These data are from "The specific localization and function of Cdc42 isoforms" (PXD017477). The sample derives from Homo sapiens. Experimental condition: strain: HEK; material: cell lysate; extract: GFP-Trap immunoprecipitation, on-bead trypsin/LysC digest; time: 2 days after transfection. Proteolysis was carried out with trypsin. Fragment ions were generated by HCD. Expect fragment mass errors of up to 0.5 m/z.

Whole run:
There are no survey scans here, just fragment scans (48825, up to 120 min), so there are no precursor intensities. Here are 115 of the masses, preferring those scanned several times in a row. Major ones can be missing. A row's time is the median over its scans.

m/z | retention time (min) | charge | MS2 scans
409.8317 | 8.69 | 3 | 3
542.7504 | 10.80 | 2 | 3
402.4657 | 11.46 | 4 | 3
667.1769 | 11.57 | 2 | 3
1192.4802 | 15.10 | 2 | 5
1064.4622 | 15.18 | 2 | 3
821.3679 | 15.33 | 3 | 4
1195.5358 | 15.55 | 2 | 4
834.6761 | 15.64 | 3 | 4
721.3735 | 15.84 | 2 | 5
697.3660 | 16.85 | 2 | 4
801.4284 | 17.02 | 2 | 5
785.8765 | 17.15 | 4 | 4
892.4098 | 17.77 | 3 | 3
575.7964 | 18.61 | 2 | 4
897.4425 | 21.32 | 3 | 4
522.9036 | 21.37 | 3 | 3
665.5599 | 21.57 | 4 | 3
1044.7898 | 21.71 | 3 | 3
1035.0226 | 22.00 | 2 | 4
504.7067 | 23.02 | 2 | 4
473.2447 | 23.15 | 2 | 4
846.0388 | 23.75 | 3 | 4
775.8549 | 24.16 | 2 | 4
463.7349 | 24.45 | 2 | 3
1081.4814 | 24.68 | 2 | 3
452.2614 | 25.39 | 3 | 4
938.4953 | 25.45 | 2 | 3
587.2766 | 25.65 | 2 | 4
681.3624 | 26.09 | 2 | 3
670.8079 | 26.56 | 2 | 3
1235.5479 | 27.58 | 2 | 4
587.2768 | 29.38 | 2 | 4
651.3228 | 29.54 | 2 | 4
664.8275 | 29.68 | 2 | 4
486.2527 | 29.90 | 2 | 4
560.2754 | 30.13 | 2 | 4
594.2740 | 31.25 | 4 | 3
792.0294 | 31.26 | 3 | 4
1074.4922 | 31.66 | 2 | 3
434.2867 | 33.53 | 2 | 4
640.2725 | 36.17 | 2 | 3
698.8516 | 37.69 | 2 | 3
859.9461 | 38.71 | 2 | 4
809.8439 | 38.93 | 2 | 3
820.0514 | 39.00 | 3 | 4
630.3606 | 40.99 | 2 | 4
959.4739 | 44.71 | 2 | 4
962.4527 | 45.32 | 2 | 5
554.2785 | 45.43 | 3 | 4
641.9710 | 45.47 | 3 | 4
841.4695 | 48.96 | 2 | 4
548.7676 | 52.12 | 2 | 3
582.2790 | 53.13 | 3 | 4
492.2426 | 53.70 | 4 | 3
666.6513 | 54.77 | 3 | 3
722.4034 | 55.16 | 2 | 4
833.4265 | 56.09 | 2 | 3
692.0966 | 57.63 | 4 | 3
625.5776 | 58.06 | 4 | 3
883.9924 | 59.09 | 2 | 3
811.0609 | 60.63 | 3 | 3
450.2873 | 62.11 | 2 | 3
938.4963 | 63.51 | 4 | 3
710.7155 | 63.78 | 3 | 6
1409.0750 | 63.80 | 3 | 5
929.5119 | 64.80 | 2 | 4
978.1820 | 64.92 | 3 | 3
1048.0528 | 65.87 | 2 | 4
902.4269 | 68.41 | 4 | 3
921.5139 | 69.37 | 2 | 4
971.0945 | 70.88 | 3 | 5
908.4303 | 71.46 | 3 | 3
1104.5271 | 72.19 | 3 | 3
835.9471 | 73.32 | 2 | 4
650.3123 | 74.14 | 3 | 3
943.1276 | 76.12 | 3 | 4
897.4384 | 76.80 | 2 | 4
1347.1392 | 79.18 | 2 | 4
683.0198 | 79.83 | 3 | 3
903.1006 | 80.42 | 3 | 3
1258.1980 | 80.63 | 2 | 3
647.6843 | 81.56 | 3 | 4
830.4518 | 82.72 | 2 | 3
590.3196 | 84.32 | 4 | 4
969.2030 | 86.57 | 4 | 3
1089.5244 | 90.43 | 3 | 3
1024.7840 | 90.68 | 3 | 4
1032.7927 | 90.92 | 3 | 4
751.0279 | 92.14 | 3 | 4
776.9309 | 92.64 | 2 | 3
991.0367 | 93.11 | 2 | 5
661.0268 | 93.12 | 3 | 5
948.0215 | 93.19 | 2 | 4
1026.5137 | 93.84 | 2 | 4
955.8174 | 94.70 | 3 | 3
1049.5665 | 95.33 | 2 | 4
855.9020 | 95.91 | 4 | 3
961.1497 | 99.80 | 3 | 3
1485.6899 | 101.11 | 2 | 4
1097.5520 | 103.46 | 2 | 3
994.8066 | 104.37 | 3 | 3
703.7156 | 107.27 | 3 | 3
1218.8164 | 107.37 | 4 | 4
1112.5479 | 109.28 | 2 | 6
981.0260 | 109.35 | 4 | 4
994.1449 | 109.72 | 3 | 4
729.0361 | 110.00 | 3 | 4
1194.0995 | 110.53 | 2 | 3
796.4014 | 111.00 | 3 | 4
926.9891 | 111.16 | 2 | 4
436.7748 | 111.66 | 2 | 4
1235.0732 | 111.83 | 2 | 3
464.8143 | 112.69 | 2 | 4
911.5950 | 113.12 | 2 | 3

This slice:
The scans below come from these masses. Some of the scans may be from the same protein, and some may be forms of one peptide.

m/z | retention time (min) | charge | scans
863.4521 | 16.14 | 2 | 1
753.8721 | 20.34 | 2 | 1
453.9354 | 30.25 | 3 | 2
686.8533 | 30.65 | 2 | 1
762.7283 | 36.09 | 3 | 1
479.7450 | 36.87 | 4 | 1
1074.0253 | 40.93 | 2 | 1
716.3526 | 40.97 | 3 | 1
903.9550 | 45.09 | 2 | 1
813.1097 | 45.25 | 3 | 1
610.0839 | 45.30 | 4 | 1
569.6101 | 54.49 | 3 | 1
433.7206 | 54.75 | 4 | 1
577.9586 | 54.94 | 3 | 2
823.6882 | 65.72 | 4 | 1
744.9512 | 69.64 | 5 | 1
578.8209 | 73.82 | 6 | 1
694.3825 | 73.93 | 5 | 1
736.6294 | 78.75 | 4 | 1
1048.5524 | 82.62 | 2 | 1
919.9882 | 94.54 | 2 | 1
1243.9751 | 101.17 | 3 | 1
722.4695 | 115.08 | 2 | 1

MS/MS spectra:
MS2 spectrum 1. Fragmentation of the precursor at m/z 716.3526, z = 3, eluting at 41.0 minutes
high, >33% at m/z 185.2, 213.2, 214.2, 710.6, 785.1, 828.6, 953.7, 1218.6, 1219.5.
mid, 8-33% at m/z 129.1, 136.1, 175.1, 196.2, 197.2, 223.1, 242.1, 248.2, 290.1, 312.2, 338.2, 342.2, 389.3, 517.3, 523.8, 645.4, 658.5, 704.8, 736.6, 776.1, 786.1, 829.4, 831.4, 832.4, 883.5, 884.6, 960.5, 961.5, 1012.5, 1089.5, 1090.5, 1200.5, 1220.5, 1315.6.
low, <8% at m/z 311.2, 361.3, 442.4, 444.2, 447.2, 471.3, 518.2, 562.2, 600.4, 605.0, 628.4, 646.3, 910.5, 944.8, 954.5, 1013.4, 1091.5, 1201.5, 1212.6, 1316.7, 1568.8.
Suggested sequence: QISYSPGVCSIEHQQEITK (90%)
Assignments:
y14++ 785.1
p-H2O+++ 710.6
a2+ 214.2
y15++ 828.6
y17++ 953.7
imm Y 136.1
y2+ 248.2
b5++ 290.1
y1-H2O+ 129.1
y13++ 736.6
y8+ 1012.5
y14+++ 523.8
b2+ 242.1
y11+ 1315.6
y7+ 883.5
y11++ 658.5
y14-H2O++ 776.1
b3-NH3+ 312.2
y11+ M+1 1316.7
y5-H2O+ 600.4
b5-NH3+ 562.2
b3-H2O+ 311.2
y3+ 361.3
y10+ 1212.6
y8+ M+1 1013.4
y7++ 442.4
y14+ 1568.8

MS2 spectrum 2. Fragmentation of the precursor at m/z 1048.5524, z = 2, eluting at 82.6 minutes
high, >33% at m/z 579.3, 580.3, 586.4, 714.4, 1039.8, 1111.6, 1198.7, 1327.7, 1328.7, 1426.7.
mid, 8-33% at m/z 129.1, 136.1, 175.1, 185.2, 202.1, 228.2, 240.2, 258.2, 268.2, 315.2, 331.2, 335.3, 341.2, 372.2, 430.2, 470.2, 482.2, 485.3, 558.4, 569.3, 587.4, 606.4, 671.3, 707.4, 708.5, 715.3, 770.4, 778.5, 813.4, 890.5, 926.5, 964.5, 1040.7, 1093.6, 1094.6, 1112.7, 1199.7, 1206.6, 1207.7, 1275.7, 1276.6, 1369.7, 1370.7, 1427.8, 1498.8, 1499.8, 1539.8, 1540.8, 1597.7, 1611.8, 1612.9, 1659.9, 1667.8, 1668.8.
Suggested sequence: EKNILEYLEWAKPFTSK (99%)
Assignments:
y5+ 579.3
p-H2O++ 1039.8
y5+ M+1 580.3
y1-H2O+ 129.1
y11+ 1369.7
y8+ 964.5
b2-H2O+ 240.2
y6+ 707.4
b3+ 372.2
b4+ 485.3
y7+ 778.5
y11+ M+1 1370.7
y12+ 1498.8
y9+ 1093.6
y10+ 1206.6
y13+ 1611.8
b2+ 258.2
imm Y 136.1
y13+ M+1 1612.9
y4+ 482.2
y10+ M+1 1207.7
y6+ M+1 708.5
b7+ 890.5
b13-NH3+ 1597.7
y3+ 335.3

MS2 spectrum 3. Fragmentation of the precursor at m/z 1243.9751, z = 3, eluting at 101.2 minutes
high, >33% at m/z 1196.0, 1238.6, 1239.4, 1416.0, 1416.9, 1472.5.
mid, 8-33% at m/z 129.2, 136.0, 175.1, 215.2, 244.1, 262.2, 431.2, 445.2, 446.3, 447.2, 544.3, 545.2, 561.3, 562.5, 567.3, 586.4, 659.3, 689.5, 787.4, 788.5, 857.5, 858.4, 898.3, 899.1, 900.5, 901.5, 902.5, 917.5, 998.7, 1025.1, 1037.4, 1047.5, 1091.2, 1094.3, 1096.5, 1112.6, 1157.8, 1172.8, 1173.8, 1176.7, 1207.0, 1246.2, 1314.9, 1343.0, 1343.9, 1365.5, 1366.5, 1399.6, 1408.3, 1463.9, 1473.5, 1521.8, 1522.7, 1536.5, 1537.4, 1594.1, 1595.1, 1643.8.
Suggested sequence: LTSELDKLTTLYENLSIHNQQLEEEVKDLADK (99%)
Assignments:
y12+ 1416.9
y24++ 1416.0
y25++ 1472.5
b8+ 900.5
b4+ 431.2
y4+ 446.3
y1-H2O+ 129.2
y30+++ 1172.8
y6+ 689.5
b20++ 1157.8
y20++ 1176.7
y22++ 1314.9
b7+ 787.4
y5+ 561.3
y23++ 1365.5
b8+ M+1 901.5
b5+ 544.3
b23++ 1343.0
imm Y 136.0
y7+ 788.5
y17++ 998.7
b2+ 215.2
y27++ 1594.1
b6+ 659.3
y8+ 917.5
y2+ 262.2
y26++ 1536.5
y2-H2O+ 244.1

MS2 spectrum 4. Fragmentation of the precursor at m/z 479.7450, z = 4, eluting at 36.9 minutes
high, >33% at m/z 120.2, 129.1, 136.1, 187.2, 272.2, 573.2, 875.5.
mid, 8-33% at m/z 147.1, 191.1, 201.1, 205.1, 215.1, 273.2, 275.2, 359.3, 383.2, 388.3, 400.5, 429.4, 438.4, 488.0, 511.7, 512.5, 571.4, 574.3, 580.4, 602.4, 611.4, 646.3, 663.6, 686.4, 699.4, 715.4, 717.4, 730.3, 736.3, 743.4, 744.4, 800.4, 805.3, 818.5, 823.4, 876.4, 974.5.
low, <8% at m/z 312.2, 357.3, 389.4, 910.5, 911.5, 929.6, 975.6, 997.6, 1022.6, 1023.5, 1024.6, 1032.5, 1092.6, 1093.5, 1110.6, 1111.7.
Suggested sequence: KEEADYSAFGTDTLIKK (99%)
Assignments:
imm Y 136.1
b5+ 573.2
imm F 120.2
y1-H2O+ 129.1
y8+ 875.5
y8++ 438.4
y9++ 511.7
b5+ M+1 574.3
y12-H2O++ 663.6
y2+ 275.2
y1+ 147.1
y6+ 717.4
y3+ 388.3
b6+ 736.3
y5+ 602.4
y8-H2O++ 429.4
y7-H2O+ 800.4
y13++ 730.3
b13-H2O++ or y6-H2O+ 699.4
b7-H2O+ 805.3
b7+ 823.4
y7+ 818.5
y9+ 1022.6

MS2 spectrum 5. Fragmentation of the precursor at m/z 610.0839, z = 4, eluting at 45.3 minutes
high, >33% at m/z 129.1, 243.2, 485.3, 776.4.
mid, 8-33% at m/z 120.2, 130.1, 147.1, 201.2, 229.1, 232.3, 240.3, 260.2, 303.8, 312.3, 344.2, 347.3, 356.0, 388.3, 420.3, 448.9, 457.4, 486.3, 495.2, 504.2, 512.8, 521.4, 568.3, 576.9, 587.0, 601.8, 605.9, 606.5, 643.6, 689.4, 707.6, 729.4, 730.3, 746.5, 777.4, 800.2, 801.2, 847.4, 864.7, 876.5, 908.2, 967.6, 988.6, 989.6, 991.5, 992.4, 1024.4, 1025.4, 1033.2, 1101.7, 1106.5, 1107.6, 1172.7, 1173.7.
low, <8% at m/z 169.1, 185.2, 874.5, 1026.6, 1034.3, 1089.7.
Suggested sequence: KELHDSEGQQLALNKEIMILK (99%)
Assignments:
y2-NH3+ 243.2
y1-H2O+ 129.1
y6-NH3+ 729.4
b10++ or y15+++ 576.9
y1+ 147.1
b18+++ 689.4
b9++ 512.8
y11++ 643.6
y2+ 260.2
y14++ 800.2
y4+ 504.2
y10++ 587.0
b5++ 312.3
y6-NH3+ M+1 730.3
y12++ 707.6
b18++ 1033.2
y8+ 988.6
y6+ 746.5
b17++ 967.6
b6++ 356.0
b8++ 448.9
b7++ 420.3
b9+ 1024.4
y8+ M+1 989.6
y16++ 908.2
b9+ M+1 1025.4
y9+ 1101.7
y10+ 1172.7
y15++ 864.7
y7+ 874.5
b19++ 1089.7

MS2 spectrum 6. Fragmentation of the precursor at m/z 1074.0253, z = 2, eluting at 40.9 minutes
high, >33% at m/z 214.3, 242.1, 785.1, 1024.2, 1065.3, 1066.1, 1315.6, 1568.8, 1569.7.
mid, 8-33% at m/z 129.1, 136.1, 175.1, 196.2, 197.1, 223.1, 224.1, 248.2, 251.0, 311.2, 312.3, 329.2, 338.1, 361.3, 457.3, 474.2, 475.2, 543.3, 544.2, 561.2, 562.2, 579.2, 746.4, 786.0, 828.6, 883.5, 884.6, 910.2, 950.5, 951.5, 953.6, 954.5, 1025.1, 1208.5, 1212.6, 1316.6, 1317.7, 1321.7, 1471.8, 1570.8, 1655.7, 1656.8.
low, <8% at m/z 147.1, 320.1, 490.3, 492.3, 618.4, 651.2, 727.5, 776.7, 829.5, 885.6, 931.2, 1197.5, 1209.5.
The same neutral mass as scan 1, in a different charge state and at about the same time. The peaks in common include scan 1's y3+, y7+, y10+, y11+, y14+, y14++, y15++ and y17++.
Suggested sequence: QISYSPGVCSIEHQQEITK (90%)
Assignments:
p-H2O++ 1065.3
y14++ 785.1
y14+ 1568.8
y14+ M+1 1569.7
a2+ 214.3
b2+ 242.1
y11+ 1315.6
imm Y 136.1
y15++ 828.6
y2+ 248.2
b5-NH3+ 562.2
b3+ 329.2
y7+ 883.5
b3-H2O+ 311.2
y11+ M+1 1316.6
b5-H2O+ 561.2
y17++ 953.6
y15+ 1655.7
b5+ 579.2
b4-H2O+ 474.2
y3+ 361.3
y6+ 746.4
y10+ 1212.6
y7+ M+1 884.6
y13+ 1471.8
y1-H2O+ 129.1
y15+ M+1 1656.8
b17++ 950.5
y16++ 910.2
y5+ 618.4
b4+ 492.3
y4+ 490.3
y13-H2O++ 727.5
y1+ 147.1

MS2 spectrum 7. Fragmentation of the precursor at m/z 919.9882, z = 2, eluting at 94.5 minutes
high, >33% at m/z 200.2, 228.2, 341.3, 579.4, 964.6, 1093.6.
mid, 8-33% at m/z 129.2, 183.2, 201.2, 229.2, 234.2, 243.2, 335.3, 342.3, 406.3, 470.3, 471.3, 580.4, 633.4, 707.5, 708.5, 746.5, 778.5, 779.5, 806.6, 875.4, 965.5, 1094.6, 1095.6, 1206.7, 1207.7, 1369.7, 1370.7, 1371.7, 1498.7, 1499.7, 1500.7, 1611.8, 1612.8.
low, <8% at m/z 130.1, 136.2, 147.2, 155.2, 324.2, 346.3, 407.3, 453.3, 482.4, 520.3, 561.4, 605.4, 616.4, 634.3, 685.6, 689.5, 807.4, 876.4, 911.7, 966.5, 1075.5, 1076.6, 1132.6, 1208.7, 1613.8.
Relative to scan 2, the neutral mass is about 257.13 Da lighter. The peaks in common include that scan's y6+, y7+, y8+, y9+, y10+, y11+, y12+ and y13+. Moved by the same mass: that scan's b4+ to 228.2 (b2+ here), b7+ to 633.4 (b5+ here).
Suggested sequence: NILEYLEWAKPFTSK (99%)
Assignments:
a2+ 200.2
y5+ 579.4
b2+ 228.2
b3+ 341.3
y8+ 964.6
y9+ 1093.6
b4+ 470.3
y10+ 1206.7
y11+ 1369.7
y7+ 778.5
y13++ 806.6
y6+ 707.5
y11+ M+1 1370.7
y5+ M+1 580.4
y9+ M+1 1094.6
y8+ M+1 965.5
y12+ 1498.7
y10+ M+1 1207.7
y12+ M+1 1499.7
b5+ 633.4
y1-H2O+ 129.2
y13+ 1611.8
y3+ 335.3
y2+ 234.2
y7+ M+1 779.5
y13+ M+1 1612.8
b6+ 746.5
y6+ M+1 708.5
b7+ 875.4
b4+ M+1 471.3
y11++ 685.6
y9-H2O+ 1075.5
y5-H2O+ 561.4
y1+ 147.2
b4-NH3+ 453.3
imm Y 136.2
b5-NH3+ 616.4
a5+ 605.4
y4+ 482.4
b3-NH3+ 324.2
b5+ M+1 634.3
b7+ M+1 876.4
b9+ 1132.6
y6-H2O+ 689.5

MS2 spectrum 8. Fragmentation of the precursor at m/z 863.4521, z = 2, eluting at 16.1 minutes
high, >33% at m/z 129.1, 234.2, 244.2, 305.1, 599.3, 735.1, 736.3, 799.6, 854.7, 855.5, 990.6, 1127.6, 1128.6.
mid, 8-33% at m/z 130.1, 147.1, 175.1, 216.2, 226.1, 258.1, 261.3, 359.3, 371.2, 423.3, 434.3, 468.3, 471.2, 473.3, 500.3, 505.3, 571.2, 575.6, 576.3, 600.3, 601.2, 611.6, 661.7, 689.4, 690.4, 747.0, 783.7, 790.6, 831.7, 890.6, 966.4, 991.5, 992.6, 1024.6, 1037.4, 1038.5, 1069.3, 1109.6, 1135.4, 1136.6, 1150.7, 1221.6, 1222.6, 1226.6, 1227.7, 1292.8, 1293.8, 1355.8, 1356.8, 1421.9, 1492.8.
Suggested sequence: KELEVHTEALAAEASK (99%)
Assignments:
p-H2O++ 854.7
y11+ 1127.6
b6+ 736.3
y1-H2O+ 129.1
y3+ 305.1
b5+ 599.3
y2+ 234.2
y11+ M+1 1128.6
y10+ 990.6
y15++ 799.6
y14++ 735.1
y1+ 147.1
y12+ 1226.6
b15++ or y15-H2O++ 790.6
y5+ 505.3
b3+ 371.2
y4+ 434.3
b4+ 500.3
b11+ 1221.6
y6+ 576.3
y10+ M+1 991.5
b13+ 1421.9
b14++ 747.0
b12+ 1292.8
y2-H2O+ 216.2
y12+ M+1 1227.7
b2+ 258.1
b9+ 1037.4
b8+ 966.4
b11++ 611.6
b10+ 1150.7
y11-H2O+ 1109.6
y7+ 689.4
b12+ M+1 1293.8
y13+ 1355.8
y13+ M+1 1356.8
b11+ M+1 1222.6
b9+ M+1 1038.5
b14+ 1492.8

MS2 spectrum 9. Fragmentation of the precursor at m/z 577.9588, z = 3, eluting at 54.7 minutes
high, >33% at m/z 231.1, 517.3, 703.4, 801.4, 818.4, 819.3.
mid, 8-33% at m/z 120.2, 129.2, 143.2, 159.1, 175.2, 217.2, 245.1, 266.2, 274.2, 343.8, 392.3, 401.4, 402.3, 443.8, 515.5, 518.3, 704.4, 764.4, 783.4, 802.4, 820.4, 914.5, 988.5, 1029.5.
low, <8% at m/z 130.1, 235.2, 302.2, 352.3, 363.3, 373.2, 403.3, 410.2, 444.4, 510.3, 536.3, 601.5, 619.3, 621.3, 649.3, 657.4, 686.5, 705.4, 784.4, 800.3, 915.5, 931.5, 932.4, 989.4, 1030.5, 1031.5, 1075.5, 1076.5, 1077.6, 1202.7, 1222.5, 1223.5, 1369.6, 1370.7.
Suggested sequence: KHPFFSGIDWDNIR (99%)
Assignments:
y6+ 818.4
y5+ 703.4
y4+ 517.3
b7+ 801.4
y6+ M+1 819.3
y3+ 402.3
imm W 159.1
y5+ M+1 704.4
b2+ 266.2
y4+ M+1 518.3
b7-H2O++ 392.3
y1+ 175.2
y8+ 988.5
b7++ 401.4
imm F 120.2
b9+ 1029.5
b7-H2O+ 783.4
b9++ 515.5
b8+ 914.5
y9+ 1075.5
y6-H2O+ 800.3
y7+ 931.5
b9+ M+1 1030.5
y3+ M+1 403.3
b4+ 510.3
b5+ 657.4
y5++ 352.3
b3+ 363.3
y9+ M+1 1076.5
y8+ M+1 989.4
b8+ M+1 915.5
y10+ 1222.5
y10+ M+1 1223.5
y7+ M+1 932.4
y11+ 1369.6
y11+ M+1 1370.7

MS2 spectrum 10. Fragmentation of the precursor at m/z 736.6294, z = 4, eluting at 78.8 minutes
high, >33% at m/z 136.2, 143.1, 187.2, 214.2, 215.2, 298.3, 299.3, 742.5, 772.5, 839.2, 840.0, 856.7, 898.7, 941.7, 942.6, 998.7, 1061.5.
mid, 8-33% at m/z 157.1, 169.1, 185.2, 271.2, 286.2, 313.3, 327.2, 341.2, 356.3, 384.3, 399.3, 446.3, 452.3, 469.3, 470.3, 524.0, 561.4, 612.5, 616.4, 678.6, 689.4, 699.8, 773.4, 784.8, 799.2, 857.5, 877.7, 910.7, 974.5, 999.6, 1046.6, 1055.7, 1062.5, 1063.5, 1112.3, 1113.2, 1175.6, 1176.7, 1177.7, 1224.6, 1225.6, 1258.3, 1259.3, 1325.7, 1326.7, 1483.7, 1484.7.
Against scan 3, the neutral mass is about 786.41 Da lighter. Recurring here: scan 3's y4+, y5+, y6+, y17++ and y20++. Shifted by that mass, divided by the ion's charge: scan 3's y30+++ to 910.7 (y23+++ here).
Suggested sequence: LTTLYENLSIHNQQLEEEVKDLADK (99%)
Assignments:
a2+ 187.2
y21+++ 839.2
imm Y 136.2
y17++ 998.7
b3-H2O+ 298.3
y15++ 898.7
y20++ 1176.7
y21++ 1258.3
y20+++ 784.8
y23+++ 910.7
y19++ 1112.3
y6+ 689.4
y4+ 446.3
y9+ 1046.6
y9++ 524.0
y10+ 1175.6
y5+ 561.4

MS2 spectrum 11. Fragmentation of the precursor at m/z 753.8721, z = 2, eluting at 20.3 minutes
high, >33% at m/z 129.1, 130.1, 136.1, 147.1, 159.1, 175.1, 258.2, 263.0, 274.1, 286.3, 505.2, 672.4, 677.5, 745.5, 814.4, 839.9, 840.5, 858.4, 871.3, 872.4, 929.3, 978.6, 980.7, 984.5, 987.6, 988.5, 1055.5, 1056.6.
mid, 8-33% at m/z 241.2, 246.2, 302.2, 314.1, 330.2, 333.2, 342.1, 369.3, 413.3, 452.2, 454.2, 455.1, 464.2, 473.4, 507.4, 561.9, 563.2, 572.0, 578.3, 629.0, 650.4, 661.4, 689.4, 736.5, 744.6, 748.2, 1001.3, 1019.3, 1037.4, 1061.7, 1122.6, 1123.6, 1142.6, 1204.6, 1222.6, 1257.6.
Suggested sequence: YSNSALGHVNCTIK (90%)
Assignments:
y8+ 871.3
y9+ 984.5
y1-H2O+ 129.1
y1+ 147.1
y13++ 672.4
b9+ 929.3
y7+ 814.4
y10+ 1055.5
b5-H2O+ 505.2
y10+ M+1 1056.6
y6+ 677.5
y5+ 578.3
b4+ 452.2
y12++ 629.0
y11++ 572.0
y4+ 464.2
y11+ 1142.6

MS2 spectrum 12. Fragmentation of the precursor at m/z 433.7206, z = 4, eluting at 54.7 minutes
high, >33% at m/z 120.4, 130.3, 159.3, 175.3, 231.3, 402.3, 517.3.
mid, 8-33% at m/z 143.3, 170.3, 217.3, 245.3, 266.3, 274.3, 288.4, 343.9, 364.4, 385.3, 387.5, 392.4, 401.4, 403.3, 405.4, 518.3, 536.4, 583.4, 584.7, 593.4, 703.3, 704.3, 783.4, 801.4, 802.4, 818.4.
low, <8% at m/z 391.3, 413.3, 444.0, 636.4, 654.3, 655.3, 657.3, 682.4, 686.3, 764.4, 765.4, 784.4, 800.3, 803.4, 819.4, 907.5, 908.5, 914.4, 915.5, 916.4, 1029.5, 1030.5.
Same neutral mass as scan 9, at another charge and at about the same time. Recurring here: that scan's b5+, b7++, b9+, y1+, y3+, y4+, y5+ and y6+.
Suggested sequence: KHPFFSGIDWDNIR (99%)
Assignments:
imm W 159.3
y4+ 517.3
y3+ 402.3
y1+ 175.3
imm F 120.4
b7+ or y6-NH3+ 801.4
y4+ M+1 518.3
y5+ 703.3
b2+ 266.3
y2+ 288.4
b7-H2O++ 392.4
y3+ M+1 403.3
b7++ 401.4
y3-NH3+ 385.3
y5+ M+1 704.3
y6+ 818.4
b7-H2O+ 783.4
b5+ 657.3
y5-NH3+ 686.3
y6+ M+1 819.4
b9+ 1029.5
y6-H2O+ 800.3
b9+ M+1 1030.5

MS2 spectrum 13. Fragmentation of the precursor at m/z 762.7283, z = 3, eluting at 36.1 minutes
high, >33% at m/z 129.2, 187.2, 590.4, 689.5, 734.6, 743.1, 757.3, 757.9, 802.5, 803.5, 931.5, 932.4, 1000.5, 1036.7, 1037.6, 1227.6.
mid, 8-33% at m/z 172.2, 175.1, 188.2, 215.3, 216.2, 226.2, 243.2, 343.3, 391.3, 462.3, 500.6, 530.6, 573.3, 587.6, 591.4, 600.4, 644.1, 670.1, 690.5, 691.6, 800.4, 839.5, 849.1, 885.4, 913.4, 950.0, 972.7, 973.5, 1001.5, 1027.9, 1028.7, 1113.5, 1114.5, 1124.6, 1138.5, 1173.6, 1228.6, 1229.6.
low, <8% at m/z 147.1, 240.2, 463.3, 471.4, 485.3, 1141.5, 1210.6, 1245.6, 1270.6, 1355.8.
Suggested sequence: TLQQEREDLNKELVQASER (99%)
Assignments:
y7+ 802.5
y8+ 931.5
b12++ 743.1
a2+ 187.2
y6+ 689.5
y5+ 590.4
y17++ 1036.7
b8+ 1000.5
y8+ M+1 932.4
y7+ M+1 803.5
b10+ 1227.6
y16++ 972.7
y6+ M+1 690.5
y4+ 462.3
y9++ 530.6
b9+ 1113.5
b2+ 215.3
y1+ 175.1
b10+ M+1 1228.6
y11++ 644.1
b8+ M+1 1001.5
y5+ M+1 591.4
b9+ M+1 1114.5
b14++ 849.1
y3+ 391.3
y10++ 587.6
b15++ or y8-H2O+ 913.4
b7+ 885.4
b5+ 600.4
y5-NH3+ 573.3
b8++ 500.6
b3+ 343.3
b3++ 172.2
y10+ 1173.6
b11+ 1355.8
y4+ M+1 463.3
b10-NH3+ 1210.6
b4+ 471.4

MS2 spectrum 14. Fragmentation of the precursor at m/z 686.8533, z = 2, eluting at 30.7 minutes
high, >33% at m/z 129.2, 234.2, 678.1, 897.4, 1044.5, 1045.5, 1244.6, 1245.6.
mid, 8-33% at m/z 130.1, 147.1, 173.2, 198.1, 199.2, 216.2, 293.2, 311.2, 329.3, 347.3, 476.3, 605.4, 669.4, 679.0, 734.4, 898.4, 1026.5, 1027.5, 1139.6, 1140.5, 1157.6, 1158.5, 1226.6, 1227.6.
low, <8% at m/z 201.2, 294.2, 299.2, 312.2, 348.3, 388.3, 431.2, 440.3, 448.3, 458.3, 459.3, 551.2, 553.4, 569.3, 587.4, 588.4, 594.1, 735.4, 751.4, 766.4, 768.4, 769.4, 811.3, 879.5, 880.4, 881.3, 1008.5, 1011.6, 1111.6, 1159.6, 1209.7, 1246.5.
Suggested sequence: KSIFYEEELSK (99%)
Assignments:
y1-H2O+ 129.2
y8+ 1044.5
y10+ 1244.6
y10+ M+1 1245.6
y7+ 897.4
y2+ 234.2
y8+ M+1 1045.5
p-H2O++ 678.1
y9+ 1157.6
b2+ 216.2
y1+ 147.1
y7+ M+1 898.4
y9+ M+1 1158.5
y6+ 734.4
y4+ or b4+ 476.3
b8+ 1026.5
b3+ 329.3
y3+ 347.3
y5+ 605.4
b10+ 1226.6
b3-H2O+ 311.2
b2-H2O+ 198.1
b9+ 1139.6
y6+ M+1 735.4
b6+ 768.4
a4+ 448.3
b6-NH3+ 751.4
b8-H2O+ 1008.5
y5-H2O+ 587.4
a9+ 1111.6
b10-NH3+ 1209.7

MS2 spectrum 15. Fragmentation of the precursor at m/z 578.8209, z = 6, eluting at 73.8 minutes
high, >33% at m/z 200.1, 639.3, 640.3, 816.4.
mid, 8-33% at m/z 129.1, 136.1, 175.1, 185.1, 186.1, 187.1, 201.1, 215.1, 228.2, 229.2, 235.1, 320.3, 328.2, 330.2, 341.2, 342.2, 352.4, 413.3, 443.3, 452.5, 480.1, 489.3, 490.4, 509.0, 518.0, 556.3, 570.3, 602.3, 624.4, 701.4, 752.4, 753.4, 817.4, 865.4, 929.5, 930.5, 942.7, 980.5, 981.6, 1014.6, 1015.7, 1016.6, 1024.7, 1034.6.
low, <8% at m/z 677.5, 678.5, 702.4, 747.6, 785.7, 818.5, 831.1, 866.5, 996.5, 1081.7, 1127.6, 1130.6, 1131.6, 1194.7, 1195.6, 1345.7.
Suggested sequence: KKPHIVISMPQDFRPVSSIIDVDILPETHR (90%)
Assignments:
y5+ 639.3
y5+ M+1 640.3
b7+ 816.4
y6+ 752.4
b18-H2O++ 1015.7
y5++ 320.3
b8++ 452.5
b9++ 518.0
b18++ 1024.7
b7+ M+1 817.4
y8+ 980.5
b2++ 129.1
y1+ 175.1
b6++ 352.4
y6+ M+1 753.4
b9+ 1034.6
y8+ M+1 981.6
y3+ 413.3
y7+ 865.4
b21++ 1195.6
y7+ M+1 866.5
y10+ 1194.7
b10+ 1131.6

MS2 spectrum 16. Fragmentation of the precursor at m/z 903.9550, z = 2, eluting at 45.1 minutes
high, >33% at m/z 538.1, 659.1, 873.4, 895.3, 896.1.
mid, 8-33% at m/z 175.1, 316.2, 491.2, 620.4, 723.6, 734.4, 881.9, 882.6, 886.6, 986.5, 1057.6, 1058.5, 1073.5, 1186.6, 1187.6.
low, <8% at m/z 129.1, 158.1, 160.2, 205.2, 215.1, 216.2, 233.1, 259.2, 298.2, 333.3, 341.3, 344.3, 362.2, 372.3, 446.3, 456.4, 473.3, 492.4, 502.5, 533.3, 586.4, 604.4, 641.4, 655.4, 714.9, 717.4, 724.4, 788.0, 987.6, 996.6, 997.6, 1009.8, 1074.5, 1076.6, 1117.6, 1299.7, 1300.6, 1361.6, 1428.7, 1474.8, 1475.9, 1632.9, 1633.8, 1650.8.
Suggested sequence: MTEELEALRNSSLGTR (99%)
Assignments:
p-H2O++ 895.3
y10++ 538.1
y12++ 659.1
y8-NH3+ 873.4
y13++ 723.6
y1+ 175.1
y10-NH3+ 1057.6
y9-NH3+ 986.5
y11-NH3+ 1186.6
b10+ 1187.6
y7+ 734.4
y10-NH3+ M+1 1058.5
y3-NH3+ 316.2
b4+ 491.2
b9+ 1073.5
y6+ 620.4
b3-H2O+ 344.3
b5-H2O+ 586.4
y9-NH3+ M+1 987.6
y12-NH3+ 1299.7
b13+ 1474.8
b13+ M+1 1475.9
y3+ 333.3
b2-H2O+ 215.1
b15+ 1632.9
y12-NH3+ M+1 1300.6
y4+ 446.3
y2-NH3+ 259.2
y5+ 533.3
b2+ 233.1
b15+ M+1 1633.8
b3+ 362.2
y1-NH3+ 158.1
y7-NH3+ 717.4
b4-H2O+ 473.3
y14++ 788.0
b4+ M+1 492.4
a2+ 205.2
b12+ 1361.6
y9++ 502.5
y13-NH3+ 1428.7
b5+ 604.4

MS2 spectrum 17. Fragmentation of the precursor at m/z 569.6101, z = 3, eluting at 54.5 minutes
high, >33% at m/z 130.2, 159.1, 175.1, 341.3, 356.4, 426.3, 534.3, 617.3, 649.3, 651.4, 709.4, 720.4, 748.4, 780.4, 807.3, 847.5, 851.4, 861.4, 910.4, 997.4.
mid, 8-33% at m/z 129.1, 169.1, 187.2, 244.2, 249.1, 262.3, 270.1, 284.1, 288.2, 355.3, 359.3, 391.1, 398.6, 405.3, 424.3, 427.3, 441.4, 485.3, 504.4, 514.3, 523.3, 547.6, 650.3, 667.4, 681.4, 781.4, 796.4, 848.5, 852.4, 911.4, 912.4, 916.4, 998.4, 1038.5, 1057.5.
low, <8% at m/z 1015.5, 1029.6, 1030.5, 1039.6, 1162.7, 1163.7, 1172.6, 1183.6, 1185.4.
Suggested sequence: VRGLPWSCSADEVMR as its M+1 isotope (90%)
Assignments:
y5+ 649.3
b4+ 426.3
b12++ 651.4
y6+ 720.4
y8+ 910.4
y7+ 807.3
y4+ 534.3
y1+ 175.1
b6+ 709.4
y9+ 997.4
imm W 159.1
b5++ 262.3
y5+ M+1 650.3
b7++ 398.6
y3+ 405.3
a6+ 681.4
b4+ M+1 427.3
y9+ M+1 998.4
b7+ 796.4
y8+ M+1 911.4
y2-H2O+ 288.2
b6++ 355.3
b5+ 523.3
b8-H2O++ 441.4
b10+ 1057.5
a10+ 1029.6
y10+ 1183.6
b11+ 1172.6

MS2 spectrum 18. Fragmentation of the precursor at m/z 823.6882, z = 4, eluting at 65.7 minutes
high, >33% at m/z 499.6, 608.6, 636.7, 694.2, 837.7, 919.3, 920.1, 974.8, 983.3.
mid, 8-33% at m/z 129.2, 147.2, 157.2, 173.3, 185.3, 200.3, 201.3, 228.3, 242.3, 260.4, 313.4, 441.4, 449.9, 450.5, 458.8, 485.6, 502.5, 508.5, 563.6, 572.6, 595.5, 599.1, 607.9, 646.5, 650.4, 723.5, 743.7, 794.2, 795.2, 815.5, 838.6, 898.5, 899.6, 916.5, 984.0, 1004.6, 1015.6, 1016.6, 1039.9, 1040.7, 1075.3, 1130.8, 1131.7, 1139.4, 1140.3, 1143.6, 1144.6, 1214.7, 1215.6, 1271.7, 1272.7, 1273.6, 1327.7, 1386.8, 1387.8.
Suggested sequence: KLQESTQTVQALQYSTVDGPLTASKDLEIK (99%)
Assignments:
y17++ 919.3
y16++ 837.7
y18++ 983.3
b4+ or b9-H2O++ 499.6
y12++ 636.7
y13++ 694.2
b11++ or y11++ 607.9
b9+ 1015.6
y11+ or b11+ 1214.7
b8+ 916.5
y19++ or b19++ 1039.9
y15++ 794.2
y12+ 1271.7
y21++ 1139.4
y20++ 1075.3
y2+ 260.4
y1-H2O+ 129.2
y14++ 743.7
b8-H2O+ 898.5
b9+ M+1 1016.6
y12+ M+1 1272.7
b2+ 242.3
y13+ 1386.8
b10++ 572.6
b7+ or y7-NH3+ 815.5
b8++ 458.8
y13+ M+1 1387.8
y9+ 1004.6
b8-H2O+ M+1 899.6
y4+ 502.5
y1+ 147.2
b12+ 1327.7
b10+ 1143.6
b9++ 508.5

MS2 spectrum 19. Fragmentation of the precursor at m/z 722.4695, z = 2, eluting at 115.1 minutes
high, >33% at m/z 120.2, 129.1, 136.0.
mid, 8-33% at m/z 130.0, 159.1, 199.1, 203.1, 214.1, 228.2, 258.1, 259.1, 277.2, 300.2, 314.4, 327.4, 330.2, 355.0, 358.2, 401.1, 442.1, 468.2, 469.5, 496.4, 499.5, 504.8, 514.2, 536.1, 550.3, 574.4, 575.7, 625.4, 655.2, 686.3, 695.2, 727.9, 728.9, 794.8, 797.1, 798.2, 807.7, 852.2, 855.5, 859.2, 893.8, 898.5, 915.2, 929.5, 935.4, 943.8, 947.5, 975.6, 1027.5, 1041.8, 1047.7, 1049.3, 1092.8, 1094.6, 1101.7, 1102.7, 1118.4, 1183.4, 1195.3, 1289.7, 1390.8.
Suggested sequence: no peptide assigned

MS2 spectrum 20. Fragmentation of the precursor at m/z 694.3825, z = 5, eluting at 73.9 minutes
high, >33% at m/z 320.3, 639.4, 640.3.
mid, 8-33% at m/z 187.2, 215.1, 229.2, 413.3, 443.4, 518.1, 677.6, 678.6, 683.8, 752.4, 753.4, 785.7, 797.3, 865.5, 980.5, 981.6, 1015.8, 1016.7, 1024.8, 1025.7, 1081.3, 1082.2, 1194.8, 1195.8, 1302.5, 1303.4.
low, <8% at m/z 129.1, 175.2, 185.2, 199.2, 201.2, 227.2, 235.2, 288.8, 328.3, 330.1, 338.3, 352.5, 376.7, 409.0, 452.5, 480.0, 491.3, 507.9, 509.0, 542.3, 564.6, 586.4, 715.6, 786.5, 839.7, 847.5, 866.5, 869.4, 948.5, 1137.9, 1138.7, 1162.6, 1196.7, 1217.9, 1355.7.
The same neutral mass as scan 15, in a different charge state and at about the same time. The peaks in common include that scan's b18++, y1+, y3+, y5+, y5++, y6+, y7+ and y8+.
Suggested sequence: KKPHIVISMPQDFRPVSSIIDVDILPETHR (99%)
Assignments:
y5+ 639.4
y5+ M+1 640.3
y5++ 320.3
b19++ 1081.3
y6+ 752.4
b18-H2O++ 1015.8
b18++ 1024.8
y8+ 980.5
b21+++ 797.3
b18+++ 683.8
b23++ 1302.5
b9++ 518.1
y6+ M+1 753.4
y8+ M+1 981.6
y7+ 865.5
y3+ 413.3
a2+ 229.2
b20++ 1137.9
b2++ 129.1
y1+ 175.2
b6++ 352.5
y7+ M+1 866.5
b7++ 409.0
b8++ 452.5
y4+ 542.3
y6++ 376.7
b5-H2O+ 586.4
y21++ 1217.9
b4+ 491.3
b14++ 839.7

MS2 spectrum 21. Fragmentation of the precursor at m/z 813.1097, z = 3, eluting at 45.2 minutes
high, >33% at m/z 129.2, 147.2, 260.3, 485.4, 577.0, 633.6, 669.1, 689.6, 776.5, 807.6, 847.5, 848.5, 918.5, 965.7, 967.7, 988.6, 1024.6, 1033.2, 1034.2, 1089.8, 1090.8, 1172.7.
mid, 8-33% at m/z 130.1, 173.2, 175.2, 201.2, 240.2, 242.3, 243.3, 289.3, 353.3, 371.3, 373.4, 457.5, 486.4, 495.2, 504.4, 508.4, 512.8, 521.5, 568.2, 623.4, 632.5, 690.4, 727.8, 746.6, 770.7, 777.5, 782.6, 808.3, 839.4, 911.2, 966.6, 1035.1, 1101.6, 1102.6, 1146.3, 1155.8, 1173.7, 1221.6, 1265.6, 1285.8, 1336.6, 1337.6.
Same neutral mass as scan 5, at another charge and at about the same time. Recurring here: scan 5's b19++, y1+, y2+, y4+, y6+, y8+, y9+ and y10+.
Suggested sequence: KELHDSEGQQLALNKEIMILK (99%)
Assignments:
b10++ or y15+++ 577.0
y18++ 1034.2
y19++ 1090.8
b19++ 1089.8
y2+ 260.3
b12++ 669.1
b18++ 1033.2
y1+ 147.2
y1-H2O+ 129.2
b11++ 633.6
y17++ 965.7
b17++ 967.7
y10+ 1172.7
y8+ 988.6
y9+ 1101.6
y19+++ 727.8
b20++ or y20-H2O++ 1146.3
b16++ 911.2
y10+ M+1 1173.7
b3+ 371.3
b4+ 508.4
y4+ 504.4
y9+ M+1 1102.6
y6+ 746.6
b9++ 512.8
b2-H2O+ 240.2
b14++ 782.6
y20+++ 770.7
y3+ 373.4
b5+ 623.4
b7+ 839.4
y11+ 1285.8
b11+ 1265.6
b12+ 1336.6
y2-H2O+ 242.3
b12+ M+1 1337.6
b3-H2O+ 353.3

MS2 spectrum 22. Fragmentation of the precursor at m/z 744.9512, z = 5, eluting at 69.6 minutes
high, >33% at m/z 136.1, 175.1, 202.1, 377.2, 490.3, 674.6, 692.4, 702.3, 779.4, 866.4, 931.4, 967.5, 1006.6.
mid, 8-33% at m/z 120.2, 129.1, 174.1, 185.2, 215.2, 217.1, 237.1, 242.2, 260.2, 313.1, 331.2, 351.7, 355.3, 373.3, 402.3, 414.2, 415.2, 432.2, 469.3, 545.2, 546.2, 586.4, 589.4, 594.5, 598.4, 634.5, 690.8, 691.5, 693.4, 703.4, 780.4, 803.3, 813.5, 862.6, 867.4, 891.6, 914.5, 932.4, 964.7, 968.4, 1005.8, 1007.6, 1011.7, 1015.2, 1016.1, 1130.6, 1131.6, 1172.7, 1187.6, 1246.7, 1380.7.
Suggested sequence: NSETMPPPTHTAFSGHHLPFVGFTYTSSCVLSDR (90%)
Assignments:
imm Y 136.1
y8+ 866.4
y4+ 490.3
y7+ 779.4
y9+ 967.5
b2+ 202.1
y6+ 692.4
y3+ 377.2
y1+ 175.1
y8+ M+1 867.4
y5+ 589.4
b4-H2O+ 414.2
y7+ M+1 780.4
y18++ 1015.2
y9+ M+1 968.4
b3+ 331.2
a2+ 174.1
b4+ 432.2
imm F 120.2
b2-NH3+ 185.2
b3-H2O+ 313.1
b5-H2O+ 545.2
y10+ 1130.6
b19-H2O++ 1011.7
b12-H2O+ 1246.7

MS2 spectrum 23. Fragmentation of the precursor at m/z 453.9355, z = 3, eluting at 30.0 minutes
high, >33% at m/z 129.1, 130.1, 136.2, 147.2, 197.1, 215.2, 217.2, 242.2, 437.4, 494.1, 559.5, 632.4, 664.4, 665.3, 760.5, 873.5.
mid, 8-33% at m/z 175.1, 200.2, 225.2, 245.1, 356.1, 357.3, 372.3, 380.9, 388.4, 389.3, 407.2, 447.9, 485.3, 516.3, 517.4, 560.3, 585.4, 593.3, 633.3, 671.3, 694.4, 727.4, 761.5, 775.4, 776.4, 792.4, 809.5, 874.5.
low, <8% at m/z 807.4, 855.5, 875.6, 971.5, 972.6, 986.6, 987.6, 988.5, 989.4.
Suggested sequence: EIMILKDKLEK (95%) or EILMLKDKLEK (5%)
The evidence is split between these peptides.
Assignments (first sequence):
y1-H2O+ 129.1
y7++ 437.4
a2+ 215.2
y9++ 559.5
y8++ 494.1
y6+ 760.5
y1+ 147.2
y7+ 873.5
y5+ 632.4
y6++ 380.9
b2-H2O+ 225.2
p-H2O+++ 447.9
y7+ M+1 874.5
y6+ M+1 761.5
y4+ 517.4
y5+ M+1 633.3
y8+ 986.6
y7-H2O+ 855.5
y8+ M+1 987.6
b8+ 971.5
b8+ M+1 972.6

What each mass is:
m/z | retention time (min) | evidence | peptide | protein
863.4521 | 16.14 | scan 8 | KELEVHTEALAAEASK | CDC42BPA
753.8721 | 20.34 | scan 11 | YSNSALGHVNCTIK | RTN4
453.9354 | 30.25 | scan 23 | EIMILKDKLEK | CDC42BPA
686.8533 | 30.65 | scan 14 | KSIFYEEELSK | CDC42BPA
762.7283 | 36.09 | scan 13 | TLQQEREDLNKELVQASER | CDC42BPA
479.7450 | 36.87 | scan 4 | KEEADYSAFGTDTLIKK | PARD6B
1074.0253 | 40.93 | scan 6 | QISYSPGVCSIEHQQEITK | CDC42BPA
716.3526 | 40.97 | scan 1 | QISYSPGVCSIEHQQEITK | CDC42BPA
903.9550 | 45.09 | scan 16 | MTEELEALRNSSLGTR | CDC42BPA
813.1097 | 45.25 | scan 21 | KELHDSEGQQLALNKEIMILK | CDC42BPA
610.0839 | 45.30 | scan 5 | KELHDSEGQQLALNKEIMILK | CDC42BPA
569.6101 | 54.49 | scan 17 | VRGLPWSCSADEVMR as its M+1 isotope | HNRNPH2
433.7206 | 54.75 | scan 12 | KHPFFSGIDWDNIR | CDC42BPA
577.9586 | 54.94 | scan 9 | KHPFFSGIDWDNIR | CDC42BPA
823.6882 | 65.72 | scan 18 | KLQESTQTVQALQYSTVDGPLTASKDLEIK | CDC42BPA
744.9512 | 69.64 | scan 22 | NSETMPPPTHTAFSGHHLPFVGFTYTSSCVLSDR | CDC42BPA
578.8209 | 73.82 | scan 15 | KKPHIVISMPQDFRPVSSIIDVDILPETHR | PARD6B
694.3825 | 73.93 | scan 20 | KKPHIVISMPQDFRPVSSIIDVDILPETHR | PARD6B
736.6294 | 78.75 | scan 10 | LTTLYENLSIHNQQLEEEVKDLADK | CDC42BPA
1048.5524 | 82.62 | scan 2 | EKNILEYLEWAKPFTSK | CDC42BPA
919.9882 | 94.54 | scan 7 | NILEYLEWAKPFTSK | CDC42BPA
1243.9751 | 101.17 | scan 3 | LTSELDKLTTLYENLSIHNQQLEEEVKDLADK | CDC42BPA
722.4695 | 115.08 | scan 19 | no label | -

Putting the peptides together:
- Scans 1, 2, 3, 5, 6, 7, 8, 9, 10, 12, 13, 14, 16, 18, 21, 22 and 23: 14 peptides of Serine/threonine-protein kinase MRCK alpha (CDC42BPA, Q5VT25). These scans cover residues 50-66, 339-352, 380-413, 461-490, 539-557, 629-644, 670-688, 696-706, 720-745, 779-810 and 845-860 of its 1732 residues.
- Scans 4, 15 and 20: 2 peptides of Partitioning defective 6 homolog beta (PARD6B, Q9BYG5). These scans cover residues 96-112 and 127-156 of its 372 residues.